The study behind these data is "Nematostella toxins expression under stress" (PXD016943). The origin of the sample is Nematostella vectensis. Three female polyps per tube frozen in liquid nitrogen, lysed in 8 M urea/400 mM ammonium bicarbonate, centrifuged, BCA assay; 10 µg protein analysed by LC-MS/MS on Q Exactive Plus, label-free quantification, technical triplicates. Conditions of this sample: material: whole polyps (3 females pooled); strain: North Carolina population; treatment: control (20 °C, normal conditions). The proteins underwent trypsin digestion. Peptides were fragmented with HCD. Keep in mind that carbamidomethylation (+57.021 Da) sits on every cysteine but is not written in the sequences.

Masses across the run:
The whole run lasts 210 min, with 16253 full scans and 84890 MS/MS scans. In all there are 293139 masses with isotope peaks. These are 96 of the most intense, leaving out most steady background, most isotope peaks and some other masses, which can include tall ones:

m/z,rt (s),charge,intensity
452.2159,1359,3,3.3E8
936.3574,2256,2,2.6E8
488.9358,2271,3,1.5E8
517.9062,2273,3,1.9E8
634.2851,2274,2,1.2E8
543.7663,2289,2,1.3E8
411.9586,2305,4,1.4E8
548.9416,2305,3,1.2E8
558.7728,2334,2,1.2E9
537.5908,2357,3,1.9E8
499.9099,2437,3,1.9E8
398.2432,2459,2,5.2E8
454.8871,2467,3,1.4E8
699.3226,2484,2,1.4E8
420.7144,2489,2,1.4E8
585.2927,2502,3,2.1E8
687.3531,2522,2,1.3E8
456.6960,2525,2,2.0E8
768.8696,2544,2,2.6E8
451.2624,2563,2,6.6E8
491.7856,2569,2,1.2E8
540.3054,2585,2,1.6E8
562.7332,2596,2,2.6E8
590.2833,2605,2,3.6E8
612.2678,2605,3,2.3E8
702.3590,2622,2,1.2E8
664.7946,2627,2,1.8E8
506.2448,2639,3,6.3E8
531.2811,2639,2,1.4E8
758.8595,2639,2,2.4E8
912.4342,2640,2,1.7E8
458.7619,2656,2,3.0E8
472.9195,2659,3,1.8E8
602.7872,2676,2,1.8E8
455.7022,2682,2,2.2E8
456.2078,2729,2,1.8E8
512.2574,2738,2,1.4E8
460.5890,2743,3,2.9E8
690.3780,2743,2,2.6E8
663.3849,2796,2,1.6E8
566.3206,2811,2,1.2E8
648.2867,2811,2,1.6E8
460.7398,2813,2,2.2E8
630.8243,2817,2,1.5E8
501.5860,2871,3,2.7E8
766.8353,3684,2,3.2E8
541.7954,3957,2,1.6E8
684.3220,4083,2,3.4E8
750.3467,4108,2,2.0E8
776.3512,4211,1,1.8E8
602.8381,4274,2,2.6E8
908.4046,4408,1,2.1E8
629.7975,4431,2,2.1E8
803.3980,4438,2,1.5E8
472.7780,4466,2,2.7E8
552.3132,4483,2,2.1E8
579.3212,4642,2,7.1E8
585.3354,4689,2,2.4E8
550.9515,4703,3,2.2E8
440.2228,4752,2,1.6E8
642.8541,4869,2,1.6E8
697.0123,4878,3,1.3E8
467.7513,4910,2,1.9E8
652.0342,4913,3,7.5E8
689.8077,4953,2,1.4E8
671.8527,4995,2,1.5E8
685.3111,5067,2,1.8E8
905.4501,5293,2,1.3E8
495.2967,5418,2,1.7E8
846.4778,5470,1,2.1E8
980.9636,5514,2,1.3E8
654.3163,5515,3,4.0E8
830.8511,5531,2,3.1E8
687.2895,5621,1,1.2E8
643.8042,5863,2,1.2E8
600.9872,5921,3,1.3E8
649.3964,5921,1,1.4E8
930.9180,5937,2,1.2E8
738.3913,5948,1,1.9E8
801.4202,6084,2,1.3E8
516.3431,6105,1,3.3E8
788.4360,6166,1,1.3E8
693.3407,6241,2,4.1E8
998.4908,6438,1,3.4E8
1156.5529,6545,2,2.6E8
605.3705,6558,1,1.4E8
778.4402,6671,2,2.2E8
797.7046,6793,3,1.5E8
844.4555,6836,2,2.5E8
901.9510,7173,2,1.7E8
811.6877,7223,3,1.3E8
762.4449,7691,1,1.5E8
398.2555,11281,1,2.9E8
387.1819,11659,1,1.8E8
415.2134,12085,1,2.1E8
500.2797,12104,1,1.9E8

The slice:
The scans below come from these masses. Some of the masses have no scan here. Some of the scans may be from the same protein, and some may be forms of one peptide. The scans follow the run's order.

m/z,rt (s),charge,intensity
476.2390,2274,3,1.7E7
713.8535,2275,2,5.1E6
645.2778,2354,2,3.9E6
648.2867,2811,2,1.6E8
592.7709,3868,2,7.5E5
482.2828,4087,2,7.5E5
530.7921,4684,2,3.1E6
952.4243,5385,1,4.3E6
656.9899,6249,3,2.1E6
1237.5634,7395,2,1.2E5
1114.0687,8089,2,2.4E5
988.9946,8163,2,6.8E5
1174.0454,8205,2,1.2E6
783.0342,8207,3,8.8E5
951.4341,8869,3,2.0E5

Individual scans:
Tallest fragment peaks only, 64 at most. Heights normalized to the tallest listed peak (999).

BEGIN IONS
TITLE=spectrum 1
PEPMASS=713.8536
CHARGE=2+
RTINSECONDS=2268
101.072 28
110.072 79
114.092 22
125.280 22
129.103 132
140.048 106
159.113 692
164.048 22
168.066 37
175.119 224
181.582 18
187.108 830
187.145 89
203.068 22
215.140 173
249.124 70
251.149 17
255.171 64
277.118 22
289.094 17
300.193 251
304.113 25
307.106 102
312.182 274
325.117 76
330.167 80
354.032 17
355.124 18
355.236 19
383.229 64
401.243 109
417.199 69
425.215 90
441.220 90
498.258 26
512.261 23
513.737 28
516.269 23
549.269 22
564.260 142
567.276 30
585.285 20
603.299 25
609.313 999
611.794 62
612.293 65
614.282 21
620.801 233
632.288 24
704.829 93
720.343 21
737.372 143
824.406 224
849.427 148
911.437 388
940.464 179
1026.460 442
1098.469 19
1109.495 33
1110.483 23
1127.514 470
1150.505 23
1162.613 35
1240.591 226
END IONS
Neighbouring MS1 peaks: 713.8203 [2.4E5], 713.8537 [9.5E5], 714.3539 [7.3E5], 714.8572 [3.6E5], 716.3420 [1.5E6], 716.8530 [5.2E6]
What each peak is:
175.119 → y_1
312.182 → y_2
441.220 → y_3
512.261 → y_4
609.313 → y_5
737.372 → y_6
824.406 → y_7
911.437 → y_8
1026.460 → y_9
513.737 → y_9(2+)
1127.514 → y_10
564.260 → y_10(2+)
1240.591 → y_11
620.801 → y_11(2+)
187.108 → b_2
300.193 → b_3
401.243 → b_4
516.269 → b_5
603.299 → b_6
720.343 → y_6-NH3
1109.495 → y_10-H2O
1110.483 → y_10-NH3
611.794 → y_11-H2O(2+)
612.293 → y_11-NH3(2+)
383.229 → b_4-H2O
498.258 → b_5-H2O
585.285 → b_6-H2O
159.113 → a_2
187.145 → int LT-CO
203.068 → int DS
215.140 → int LT
304.113 → int TDS
330.167 → int LTD
417.199 → int LTDS
101.072 → immonium Q
110.072 → immonium H
Leading candidate: SVLTDSSQPAEHR (99%)

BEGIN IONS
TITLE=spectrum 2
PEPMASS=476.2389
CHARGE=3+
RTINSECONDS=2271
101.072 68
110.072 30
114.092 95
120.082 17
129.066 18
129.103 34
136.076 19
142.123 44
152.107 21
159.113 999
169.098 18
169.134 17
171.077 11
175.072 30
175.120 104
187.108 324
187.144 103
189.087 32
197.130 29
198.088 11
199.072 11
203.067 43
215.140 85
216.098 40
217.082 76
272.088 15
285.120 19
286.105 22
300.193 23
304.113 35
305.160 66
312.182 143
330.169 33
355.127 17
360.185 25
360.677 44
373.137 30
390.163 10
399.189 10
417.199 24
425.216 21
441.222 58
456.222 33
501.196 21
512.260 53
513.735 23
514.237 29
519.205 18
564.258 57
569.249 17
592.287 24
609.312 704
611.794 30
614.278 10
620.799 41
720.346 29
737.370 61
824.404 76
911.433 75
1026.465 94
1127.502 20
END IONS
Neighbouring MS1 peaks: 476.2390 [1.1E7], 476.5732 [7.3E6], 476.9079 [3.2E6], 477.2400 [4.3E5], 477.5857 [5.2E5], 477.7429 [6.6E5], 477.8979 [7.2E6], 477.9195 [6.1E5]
Same neutral mass as scan 1, at another charge and at about the same time. Shared peaks include scan 1's y_6, y_7, y_8, y_9, y_9(2+), y_10, y_10(2+) and y_11(2+).
What each peak is:
175.120 → y_1
312.182 → y_2
441.222 → y_3
512.260 → y_4
609.312 → y_5
305.160 → y_5(2+)
737.370 → y_6
824.404 → y_7
911.433 → y_8
456.222 → y_8(2+)
1026.465 → y_9
513.735 → y_9(2+)
1127.502 → y_10
564.258 → y_10(2+)
620.799 → y_11(2+)
187.108 → b_2
300.193 → b_3
592.287 → y_5-NH3
720.346 → y_6-NH3
360.185 → y_6-H2O(2+)
360.677 → y_6-NH3(2+)
611.794 → y_11-H2O(2+)
169.098 → b_2-H2O
159.113 → a_2
175.072 → int SS
187.144 → int LT-CO
189.087 → int TD-CO
197.130 → int LT-H2O
198.088 → int SQ-H2O
199.072 → int TD-H2O
203.067 → int DS
215.140 → int LT
216.098 → int SQ
217.082 → int TD
286.105 → int TDS-H2O
304.113 → int TDS
330.169 → int LTD
417.199 → int LTDS
101.072 → immonium Q
110.072 → immonium H
514.237 → y_9(2+) isotope
Leading candidate: SVLTDSSQPAEHR (99%)

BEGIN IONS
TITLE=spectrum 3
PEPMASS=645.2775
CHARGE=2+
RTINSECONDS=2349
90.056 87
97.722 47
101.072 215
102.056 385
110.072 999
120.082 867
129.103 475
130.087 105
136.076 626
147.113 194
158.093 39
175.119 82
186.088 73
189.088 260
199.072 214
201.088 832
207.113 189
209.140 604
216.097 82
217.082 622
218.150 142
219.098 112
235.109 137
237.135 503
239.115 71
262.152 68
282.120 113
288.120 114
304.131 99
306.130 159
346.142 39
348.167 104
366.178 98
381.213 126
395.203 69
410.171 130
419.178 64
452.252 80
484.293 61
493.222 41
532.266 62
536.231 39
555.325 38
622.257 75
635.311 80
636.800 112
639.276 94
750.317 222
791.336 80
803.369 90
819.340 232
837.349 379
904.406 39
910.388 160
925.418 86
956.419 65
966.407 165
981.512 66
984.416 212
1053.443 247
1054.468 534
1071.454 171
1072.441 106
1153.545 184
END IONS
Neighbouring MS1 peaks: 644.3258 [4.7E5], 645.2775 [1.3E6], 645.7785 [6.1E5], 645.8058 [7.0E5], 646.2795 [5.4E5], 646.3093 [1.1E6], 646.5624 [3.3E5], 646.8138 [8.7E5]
What each peak is:
90.056 → y_1
219.098 → y_2
306.130 → y_3
282.120 → b_3
622.257 → b_6
750.317 → b_7
837.349 → b_8
419.178 → b_8(2+)
984.416 → b_9
1071.454 → b_10
536.231 → b_10(2+)
201.088 → y_2-H2O
288.120 → y_3-H2O
819.340 → b_8-H2O
410.171 → b_8-H2O(2+)
966.407 → b_9-H2O
1053.443 → b_10-H2O
956.419 → a_9
189.088 → int SE-CO
199.072 → int SE-H2O
207.113 → int SF-CO
216.097 → int QS
217.082 → int SE
235.109 → int SF
101.072 → immonium Q
102.056 → immonium E
110.072 → immonium H
120.082 → immonium F
Leading candidate: GSHPNEQSFSEA (99%)

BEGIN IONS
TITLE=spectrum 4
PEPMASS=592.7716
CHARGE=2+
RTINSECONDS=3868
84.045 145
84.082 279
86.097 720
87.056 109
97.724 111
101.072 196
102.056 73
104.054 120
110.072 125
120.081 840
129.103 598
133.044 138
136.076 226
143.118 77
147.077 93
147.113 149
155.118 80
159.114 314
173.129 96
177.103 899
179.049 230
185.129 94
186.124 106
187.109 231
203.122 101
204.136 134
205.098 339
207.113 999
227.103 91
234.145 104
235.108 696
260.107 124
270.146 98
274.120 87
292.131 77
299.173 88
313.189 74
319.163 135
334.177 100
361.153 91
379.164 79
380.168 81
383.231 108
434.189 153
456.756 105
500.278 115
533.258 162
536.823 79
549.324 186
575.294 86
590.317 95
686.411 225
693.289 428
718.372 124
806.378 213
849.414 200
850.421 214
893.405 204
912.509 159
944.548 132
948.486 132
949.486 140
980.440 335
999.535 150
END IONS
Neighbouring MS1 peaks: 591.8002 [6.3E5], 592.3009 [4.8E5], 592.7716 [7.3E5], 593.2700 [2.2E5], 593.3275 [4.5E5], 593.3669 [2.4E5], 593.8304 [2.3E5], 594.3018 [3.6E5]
What each peak is:
147.113 → y_1
204.136 → y_2
319.163 → y_3
434.189 → y_4
533.258 → y_5
693.289 → y_6
806.378 → y_7
893.405 → y_8
980.440 → y_9
205.098 → b_2
292.131 → b_3
379.164 → b_4
129.103 → y_1-H2O
186.124 → y_2-H2O
187.109 → y_2-NH3
274.120 → b_3-H2O
361.153 → b_4-H2O
177.103 → a_2
84.082 → immonium K-NH3
86.097 → immonium L/I
120.081 → immonium F
133.044 → immonium C(cam)
Leading candidate: GFSSLCVDDGK (99%)
Another precursor seems to contribute: SFVMQENISK/2 at m/z 591.80, with y_2 234.145, b_2 235.108, b_3 334.177, y_5 590.317, y_6 718.372, y_7 849.414, y_8 948.486

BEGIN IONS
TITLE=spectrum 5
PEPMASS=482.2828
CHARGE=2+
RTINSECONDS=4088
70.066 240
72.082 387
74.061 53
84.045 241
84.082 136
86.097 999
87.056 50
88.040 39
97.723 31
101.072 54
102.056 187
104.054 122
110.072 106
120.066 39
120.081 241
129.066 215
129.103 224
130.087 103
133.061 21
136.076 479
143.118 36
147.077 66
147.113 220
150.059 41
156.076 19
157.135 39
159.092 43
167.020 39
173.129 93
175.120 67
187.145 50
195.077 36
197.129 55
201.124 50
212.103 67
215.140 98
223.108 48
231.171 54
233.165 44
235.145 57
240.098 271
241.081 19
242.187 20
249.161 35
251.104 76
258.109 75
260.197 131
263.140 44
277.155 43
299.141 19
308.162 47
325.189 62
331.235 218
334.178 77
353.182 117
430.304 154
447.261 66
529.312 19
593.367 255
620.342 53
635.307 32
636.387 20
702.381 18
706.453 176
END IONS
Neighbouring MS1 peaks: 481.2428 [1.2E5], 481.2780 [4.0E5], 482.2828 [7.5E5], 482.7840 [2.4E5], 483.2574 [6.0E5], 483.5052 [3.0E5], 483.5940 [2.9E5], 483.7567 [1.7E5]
What each peak is:
147.113 → y_1
260.197 → y_2
331.235 → y_3
430.304 → y_4
593.367 → y_5
706.453 → y_6
258.109 → b_2
129.103 → y_1-H2O
130.087 → y_1-NH3
242.187 → y_2-H2O
240.098 → b_2-H2O
241.081 → b_2-NH3
353.182 → b_3-H2O
102.056 → a_1
235.145 → int YV-CO
249.161 → int IY-CO
263.140 → int YV
277.155 → int IY
334.178 → int YVA
447.261 → int IYVA
72.082 → immonium V
84.045 → immonium E-H2O
84.082 → immonium K-NH3
86.097 → immonium L/I
101.072 → immonium Q
136.076 → immonium Y
Leading candidate: EQIYVALK (99%)

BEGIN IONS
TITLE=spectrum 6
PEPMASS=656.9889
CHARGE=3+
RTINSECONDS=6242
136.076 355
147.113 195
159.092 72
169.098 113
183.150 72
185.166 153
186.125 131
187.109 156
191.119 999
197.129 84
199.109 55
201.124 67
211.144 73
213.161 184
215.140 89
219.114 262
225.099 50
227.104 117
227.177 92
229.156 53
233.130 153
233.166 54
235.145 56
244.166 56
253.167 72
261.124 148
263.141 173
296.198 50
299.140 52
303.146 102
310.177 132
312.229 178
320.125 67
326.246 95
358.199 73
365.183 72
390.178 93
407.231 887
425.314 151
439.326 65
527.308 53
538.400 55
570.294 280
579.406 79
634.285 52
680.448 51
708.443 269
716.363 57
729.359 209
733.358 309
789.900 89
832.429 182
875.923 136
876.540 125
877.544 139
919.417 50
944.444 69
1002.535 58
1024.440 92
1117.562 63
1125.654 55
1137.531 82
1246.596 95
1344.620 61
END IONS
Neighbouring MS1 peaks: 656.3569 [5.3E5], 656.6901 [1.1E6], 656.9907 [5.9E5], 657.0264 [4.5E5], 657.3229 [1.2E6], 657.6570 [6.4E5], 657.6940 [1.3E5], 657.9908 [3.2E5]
What each peak is:
147.113 → y_1
310.177 → y_2
407.231 → y_3
570.294 → y_4
733.358 → y_5
832.429 → y_6
1002.535 → y_8
1117.562 → y_9
1246.596 → y_10
716.363 → y_12(2+)
789.900 → y_13(2+)
875.923 → y_15(2+)
219.114 → b_2
1024.440 → b_10
1137.531 → b_11
191.119 → a_2
185.166 → int LV-CO
186.125 → int GK
213.161 → int LV
233.130 → int YP-CO
235.145 → int VY-CO
261.124 → int YP
263.141 → int VY
320.125 → int FGD
136.076 → immonium Y
Leading candidate: AFGDFGKEDGLVYYPYK (99%)

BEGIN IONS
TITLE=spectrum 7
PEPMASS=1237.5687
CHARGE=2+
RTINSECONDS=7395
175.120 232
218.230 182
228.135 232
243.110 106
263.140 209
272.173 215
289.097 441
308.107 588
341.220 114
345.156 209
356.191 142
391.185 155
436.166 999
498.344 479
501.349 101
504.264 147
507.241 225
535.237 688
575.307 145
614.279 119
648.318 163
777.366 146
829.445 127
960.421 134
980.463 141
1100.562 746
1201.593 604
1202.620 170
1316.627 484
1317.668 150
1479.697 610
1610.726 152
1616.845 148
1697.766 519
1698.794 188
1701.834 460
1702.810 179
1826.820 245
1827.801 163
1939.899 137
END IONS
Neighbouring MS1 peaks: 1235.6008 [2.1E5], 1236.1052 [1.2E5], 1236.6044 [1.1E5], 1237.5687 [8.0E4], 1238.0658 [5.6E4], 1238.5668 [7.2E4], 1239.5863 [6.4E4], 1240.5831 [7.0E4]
What each peak is:
391.185 → y_3
504.264 → y_4
575.307 → y_5
1100.562 → y_10
1201.593 → y_11
1316.627 → y_12
1479.697 → y_13
1610.726 → y_14
1697.766 → y_15
1826.820 → y_16
1939.899 → y_17
308.107 → b_2
436.166 → b_3
535.237 → b_4
648.318 → b_5
777.366 → b_6
507.241 → a_4
228.135 → int QV
289.097 → int CQ
341.220 → int QVI
Leading candidate: FCQVIESMYDTPDIEAAIDEK (99%)

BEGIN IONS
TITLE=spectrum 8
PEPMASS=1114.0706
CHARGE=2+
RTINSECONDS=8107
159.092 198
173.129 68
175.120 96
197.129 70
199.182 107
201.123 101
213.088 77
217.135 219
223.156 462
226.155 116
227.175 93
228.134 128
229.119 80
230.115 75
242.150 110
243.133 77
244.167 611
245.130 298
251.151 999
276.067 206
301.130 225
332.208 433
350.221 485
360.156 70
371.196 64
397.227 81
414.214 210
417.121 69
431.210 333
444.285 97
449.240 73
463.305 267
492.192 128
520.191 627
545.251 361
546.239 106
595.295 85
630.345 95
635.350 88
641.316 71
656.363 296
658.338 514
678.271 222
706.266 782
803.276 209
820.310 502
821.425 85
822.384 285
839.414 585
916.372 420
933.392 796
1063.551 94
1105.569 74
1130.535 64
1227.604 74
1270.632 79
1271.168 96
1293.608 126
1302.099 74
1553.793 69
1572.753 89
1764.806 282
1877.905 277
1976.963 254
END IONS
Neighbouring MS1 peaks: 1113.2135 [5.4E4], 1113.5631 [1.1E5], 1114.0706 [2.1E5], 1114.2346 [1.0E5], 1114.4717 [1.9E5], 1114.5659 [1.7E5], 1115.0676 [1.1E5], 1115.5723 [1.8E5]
What each peak is:
244.167 → y_2
444.285 → y_4
656.363 → y_6
1293.608 → y_11
1764.806 → y_15
1877.905 → y_16
1976.963 → y_17
251.151 → b_2
350.221 → b_3
463.305 → b_4
635.350 → b_6
821.425 → b_7
1063.551 → b_9
226.155 → y_2-H2O
332.208 → b_3-H2O
223.156 → a_2
159.092 → immonium W
Leading candidate: HLVIGDWIEMEFTPDSLPK (99%)

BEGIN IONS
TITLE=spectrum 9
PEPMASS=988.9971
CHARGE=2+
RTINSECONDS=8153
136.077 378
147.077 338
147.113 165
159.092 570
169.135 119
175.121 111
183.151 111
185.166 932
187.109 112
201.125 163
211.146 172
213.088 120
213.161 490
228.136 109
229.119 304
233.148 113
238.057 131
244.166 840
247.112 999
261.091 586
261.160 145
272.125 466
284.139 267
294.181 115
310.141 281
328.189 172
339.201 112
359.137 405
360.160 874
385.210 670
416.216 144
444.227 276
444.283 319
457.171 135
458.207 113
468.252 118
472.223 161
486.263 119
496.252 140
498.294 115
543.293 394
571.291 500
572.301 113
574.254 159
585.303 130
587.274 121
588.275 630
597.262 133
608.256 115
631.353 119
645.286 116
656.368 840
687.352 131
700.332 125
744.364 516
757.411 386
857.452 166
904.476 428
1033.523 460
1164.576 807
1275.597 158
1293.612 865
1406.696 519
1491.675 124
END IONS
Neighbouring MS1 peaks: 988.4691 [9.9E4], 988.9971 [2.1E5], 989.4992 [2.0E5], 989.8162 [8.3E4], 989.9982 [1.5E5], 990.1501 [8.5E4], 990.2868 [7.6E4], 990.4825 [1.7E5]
Relative to scan 8, this peptide measures about 250.15 Da lighter. Shared peaks include scan 8's y_2, y_4, y_6 and y_11. Shifted by that mass: that scan's b_4 to 213.161 (b_2 here), b_6 to 385.210 (b_4 here), b_7 to 571.291 (b_5 here).
What each peak is:
147.113 → y_1
244.166 → y_2
444.283 → y_4
656.368 → y_6
757.411 → y_7
904.476 → y_8
1033.523 → y_9
1164.576 → y_10
1293.612 → y_11
1406.696 → y_12
213.161 → b_2
385.210 → b_4
571.291 → b_5
444.227 → y_8-NH3(2+)
1275.597 → y_11-H2O
185.166 → a_2
543.293 → a_5
183.151 → int LP-CO
201.125 → int SL
211.146 → int LP
213.088 → int PD
261.091 → int EM
359.137 → int GDW
472.223 → int IGDW
159.092 → immonium W
Leading candidate: VIGDWIEMEFTPDSLPK (99%)

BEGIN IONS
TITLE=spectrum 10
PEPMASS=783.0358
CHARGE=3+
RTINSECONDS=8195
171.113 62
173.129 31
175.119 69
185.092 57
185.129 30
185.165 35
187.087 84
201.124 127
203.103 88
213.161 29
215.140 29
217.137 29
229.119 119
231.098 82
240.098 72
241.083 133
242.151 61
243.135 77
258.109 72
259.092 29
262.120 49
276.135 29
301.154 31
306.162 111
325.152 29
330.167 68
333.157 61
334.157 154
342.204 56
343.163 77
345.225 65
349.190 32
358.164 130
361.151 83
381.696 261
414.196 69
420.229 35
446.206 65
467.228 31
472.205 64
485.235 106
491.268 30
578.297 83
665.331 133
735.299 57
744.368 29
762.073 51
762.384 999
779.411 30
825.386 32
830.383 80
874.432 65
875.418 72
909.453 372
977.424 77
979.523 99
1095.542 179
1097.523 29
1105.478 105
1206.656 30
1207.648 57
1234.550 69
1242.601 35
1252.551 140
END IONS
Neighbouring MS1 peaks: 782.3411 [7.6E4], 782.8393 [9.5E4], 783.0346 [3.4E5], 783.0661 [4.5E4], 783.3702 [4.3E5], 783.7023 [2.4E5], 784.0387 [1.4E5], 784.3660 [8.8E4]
What each peak is:
349.190 → y_3
420.229 → y_4
491.268 → y_5
578.297 → y_6
665.331 → y_7
762.384 → y_8
381.696 → y_8(2+)
909.453 → y_9
1095.542 → y_10
1242.601 → y_11
231.098 → b_2
735.299 → b_8
977.424 → b_10
1105.478 → b_11
1252.551 → b_12
744.368 → y_8-H2O
1234.550 → b_12-H2O
203.103 → a_2
171.113 → int GL
185.092 → int PS
215.140 → int LE-CO
240.098 → int EQ-H2O
243.135 → int LE
258.109 → int EQ
262.120 → int GGF
276.135 → int QF
301.154 → int SAAA
306.162 → int FW-CO
334.157 → int FW
343.163 → int PSSA
414.196 → int PSSAA
485.235 → int PSSAAA
Leading candidate: TEGGFGEGLEQFWFPSSAAAMK (99%)

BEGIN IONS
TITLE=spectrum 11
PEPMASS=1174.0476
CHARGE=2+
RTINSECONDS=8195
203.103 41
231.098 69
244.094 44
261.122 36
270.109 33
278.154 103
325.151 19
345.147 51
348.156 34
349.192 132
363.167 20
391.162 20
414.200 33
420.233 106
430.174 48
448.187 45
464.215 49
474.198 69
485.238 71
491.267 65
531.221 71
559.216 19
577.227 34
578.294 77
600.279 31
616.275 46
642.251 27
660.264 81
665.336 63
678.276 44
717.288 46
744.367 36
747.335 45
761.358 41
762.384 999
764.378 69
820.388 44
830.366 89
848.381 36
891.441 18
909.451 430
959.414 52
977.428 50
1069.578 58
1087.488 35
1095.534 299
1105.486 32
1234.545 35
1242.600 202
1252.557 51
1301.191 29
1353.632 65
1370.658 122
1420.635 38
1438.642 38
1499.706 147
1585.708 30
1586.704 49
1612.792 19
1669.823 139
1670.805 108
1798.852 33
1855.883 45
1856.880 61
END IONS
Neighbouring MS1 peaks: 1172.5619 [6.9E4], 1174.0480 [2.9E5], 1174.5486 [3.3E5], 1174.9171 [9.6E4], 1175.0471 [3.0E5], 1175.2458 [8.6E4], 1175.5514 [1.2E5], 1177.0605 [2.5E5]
The same neutral mass as scan 10, at another charge and at about the same time. The peaks in common include scan 10's y_4, y_5, y_6, y_7, y_8, y_9, y_10 and y_11.
What each peak is:
278.154 → y_2
349.192 → y_3
420.233 → y_4
491.267 → y_5
578.294 → y_6
665.336 → y_7
762.384 → y_8
909.451 → y_9
1095.534 → y_10
1242.600 → y_11
1370.658 → y_12
1499.706 → y_13
1612.792 → y_14
1669.823 → y_15
1798.852 → y_16
1855.883 → y_17
231.098 → b_2
678.276 → b_7
848.381 → b_9
977.428 → b_10
1105.486 → b_11
1252.557 → b_12
1438.642 → b_13
1585.708 → b_14
744.367 → y_8-H2O
891.441 → y_9-H2O
1353.632 → y_12-NH3
270.109 → b_3-H2O
474.198 → b_5-H2O
531.221 → b_6-H2O
660.264 → b_7-H2O
717.288 → b_8-H2O
830.366 → b_9-H2O
959.414 → b_10-H2O
1087.488 → b_11-H2O
1234.545 → b_12-H2O
1420.635 → b_13-H2O
203.103 → a_2
820.388 → a_9
244.094 → int EGG
391.162 → int EGGF
414.200 → int PSSAA
485.238 → int PSSAAA
1586.704 → b_14 isotope
1856.880 → y_17 isotope
Leading candidate: TEGGFGEGLEQFWFPSSAAAMK (99%)

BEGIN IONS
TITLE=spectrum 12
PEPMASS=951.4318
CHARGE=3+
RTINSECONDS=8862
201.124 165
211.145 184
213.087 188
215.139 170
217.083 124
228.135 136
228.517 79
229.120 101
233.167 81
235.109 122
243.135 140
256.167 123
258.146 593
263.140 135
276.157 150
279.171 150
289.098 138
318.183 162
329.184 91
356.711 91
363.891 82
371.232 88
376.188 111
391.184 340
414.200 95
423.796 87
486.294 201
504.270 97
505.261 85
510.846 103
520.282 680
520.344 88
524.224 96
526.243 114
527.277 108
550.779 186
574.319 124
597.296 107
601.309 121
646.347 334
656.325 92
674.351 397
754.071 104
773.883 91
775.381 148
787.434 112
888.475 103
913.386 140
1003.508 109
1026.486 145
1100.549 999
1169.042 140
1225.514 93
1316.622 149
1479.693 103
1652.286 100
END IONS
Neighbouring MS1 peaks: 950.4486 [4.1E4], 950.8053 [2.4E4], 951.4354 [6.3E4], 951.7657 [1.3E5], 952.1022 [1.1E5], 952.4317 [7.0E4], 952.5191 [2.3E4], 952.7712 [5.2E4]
Relative to scan 7, the neutral mass is about 378.15 Da heavier. The peaks in common include scan 7's y_3, y_4, y_10, y_12 and y_13. Shifted by that mass: scan 7's b_4 to 913.386 (b_8 here), b_5 to 1026.486 (b_9 here).
What each peak is:
276.157 → y_2
391.184 → y_3
504.270 → y_4
646.347 → y_6
775.381 → y_7
888.475 → y_8
1003.508 → y_9
1100.549 → y_10
550.779 → y_10(2+)
601.309 → y_11(2+)
1316.622 → y_12
1479.693 → y_13
526.243 → b_5
913.386 → b_8
1026.486 → b_9
258.146 → y_2-H2O
1225.514 → b_11-NH3
201.124 → int DI-CO
213.087 → int PD
215.139 → int IE-CO
217.083 → int ES
228.135 → int QV
229.120 → int DI
243.135 → int IE
256.167 → int AAI
289.098 → int CQ
Leading candidate: AGSYFCQVIESMYDTPDIEAAIDEK (99%)

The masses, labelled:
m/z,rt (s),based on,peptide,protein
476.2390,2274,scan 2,SVLTDSSQPAEHR,Uncharacterized protein (A7SJ78)
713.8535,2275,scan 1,SVLTDSSQPAEHR,Uncharacterized protein (A7SJ78)
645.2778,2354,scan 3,GSHPNEQSFSEA,Uncharacterized protein (A7SJ78)
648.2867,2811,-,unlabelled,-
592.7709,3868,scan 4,GFSSLCVDDGK,Uncharacterized protein (A7SJ78)
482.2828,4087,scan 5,EQIYVALK,Uncharacterized protein (A7SJ78)
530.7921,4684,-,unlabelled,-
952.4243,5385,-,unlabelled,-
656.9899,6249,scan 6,AFGDFGKEDGLVYYPYK,Uncharacterized protein (A7SJ78)
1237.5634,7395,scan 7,FCQVIESMYDTPDIEAAIDEK,Uncharacterized protein (A7SJ78)
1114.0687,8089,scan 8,HLVIGDWIEMEFTPDSLPK,Uncharacterized protein (A7SJ78)
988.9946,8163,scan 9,VIGDWIEMEFTPDSLPK,Uncharacterized protein (A7SJ78)
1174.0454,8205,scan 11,TEGGFGEGLEQFWFPSSAAAMK,Uncharacterized protein (A7SJ78)
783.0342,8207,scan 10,TEGGFGEGLEQFWFPSSAAAMK,Uncharacterized protein (A7SJ78)
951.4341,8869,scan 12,AGSYFCQVIESMYDTPDIEAAIDEK,Uncharacterized protein (A7SJ78)

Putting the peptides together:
- Scans 1, 2, 3, 4, 5, 6, 7, 8, 9, 10, 11 and 12: 10 peptides of Uncharacterized protein (NEMVEDRAFT_v1g245614, A7SJ78). These scans cover residues 41-48, 75-86, 97-109, 131-155, 179-197, 210-226, 371-381 and 444-465 of its 485 residues.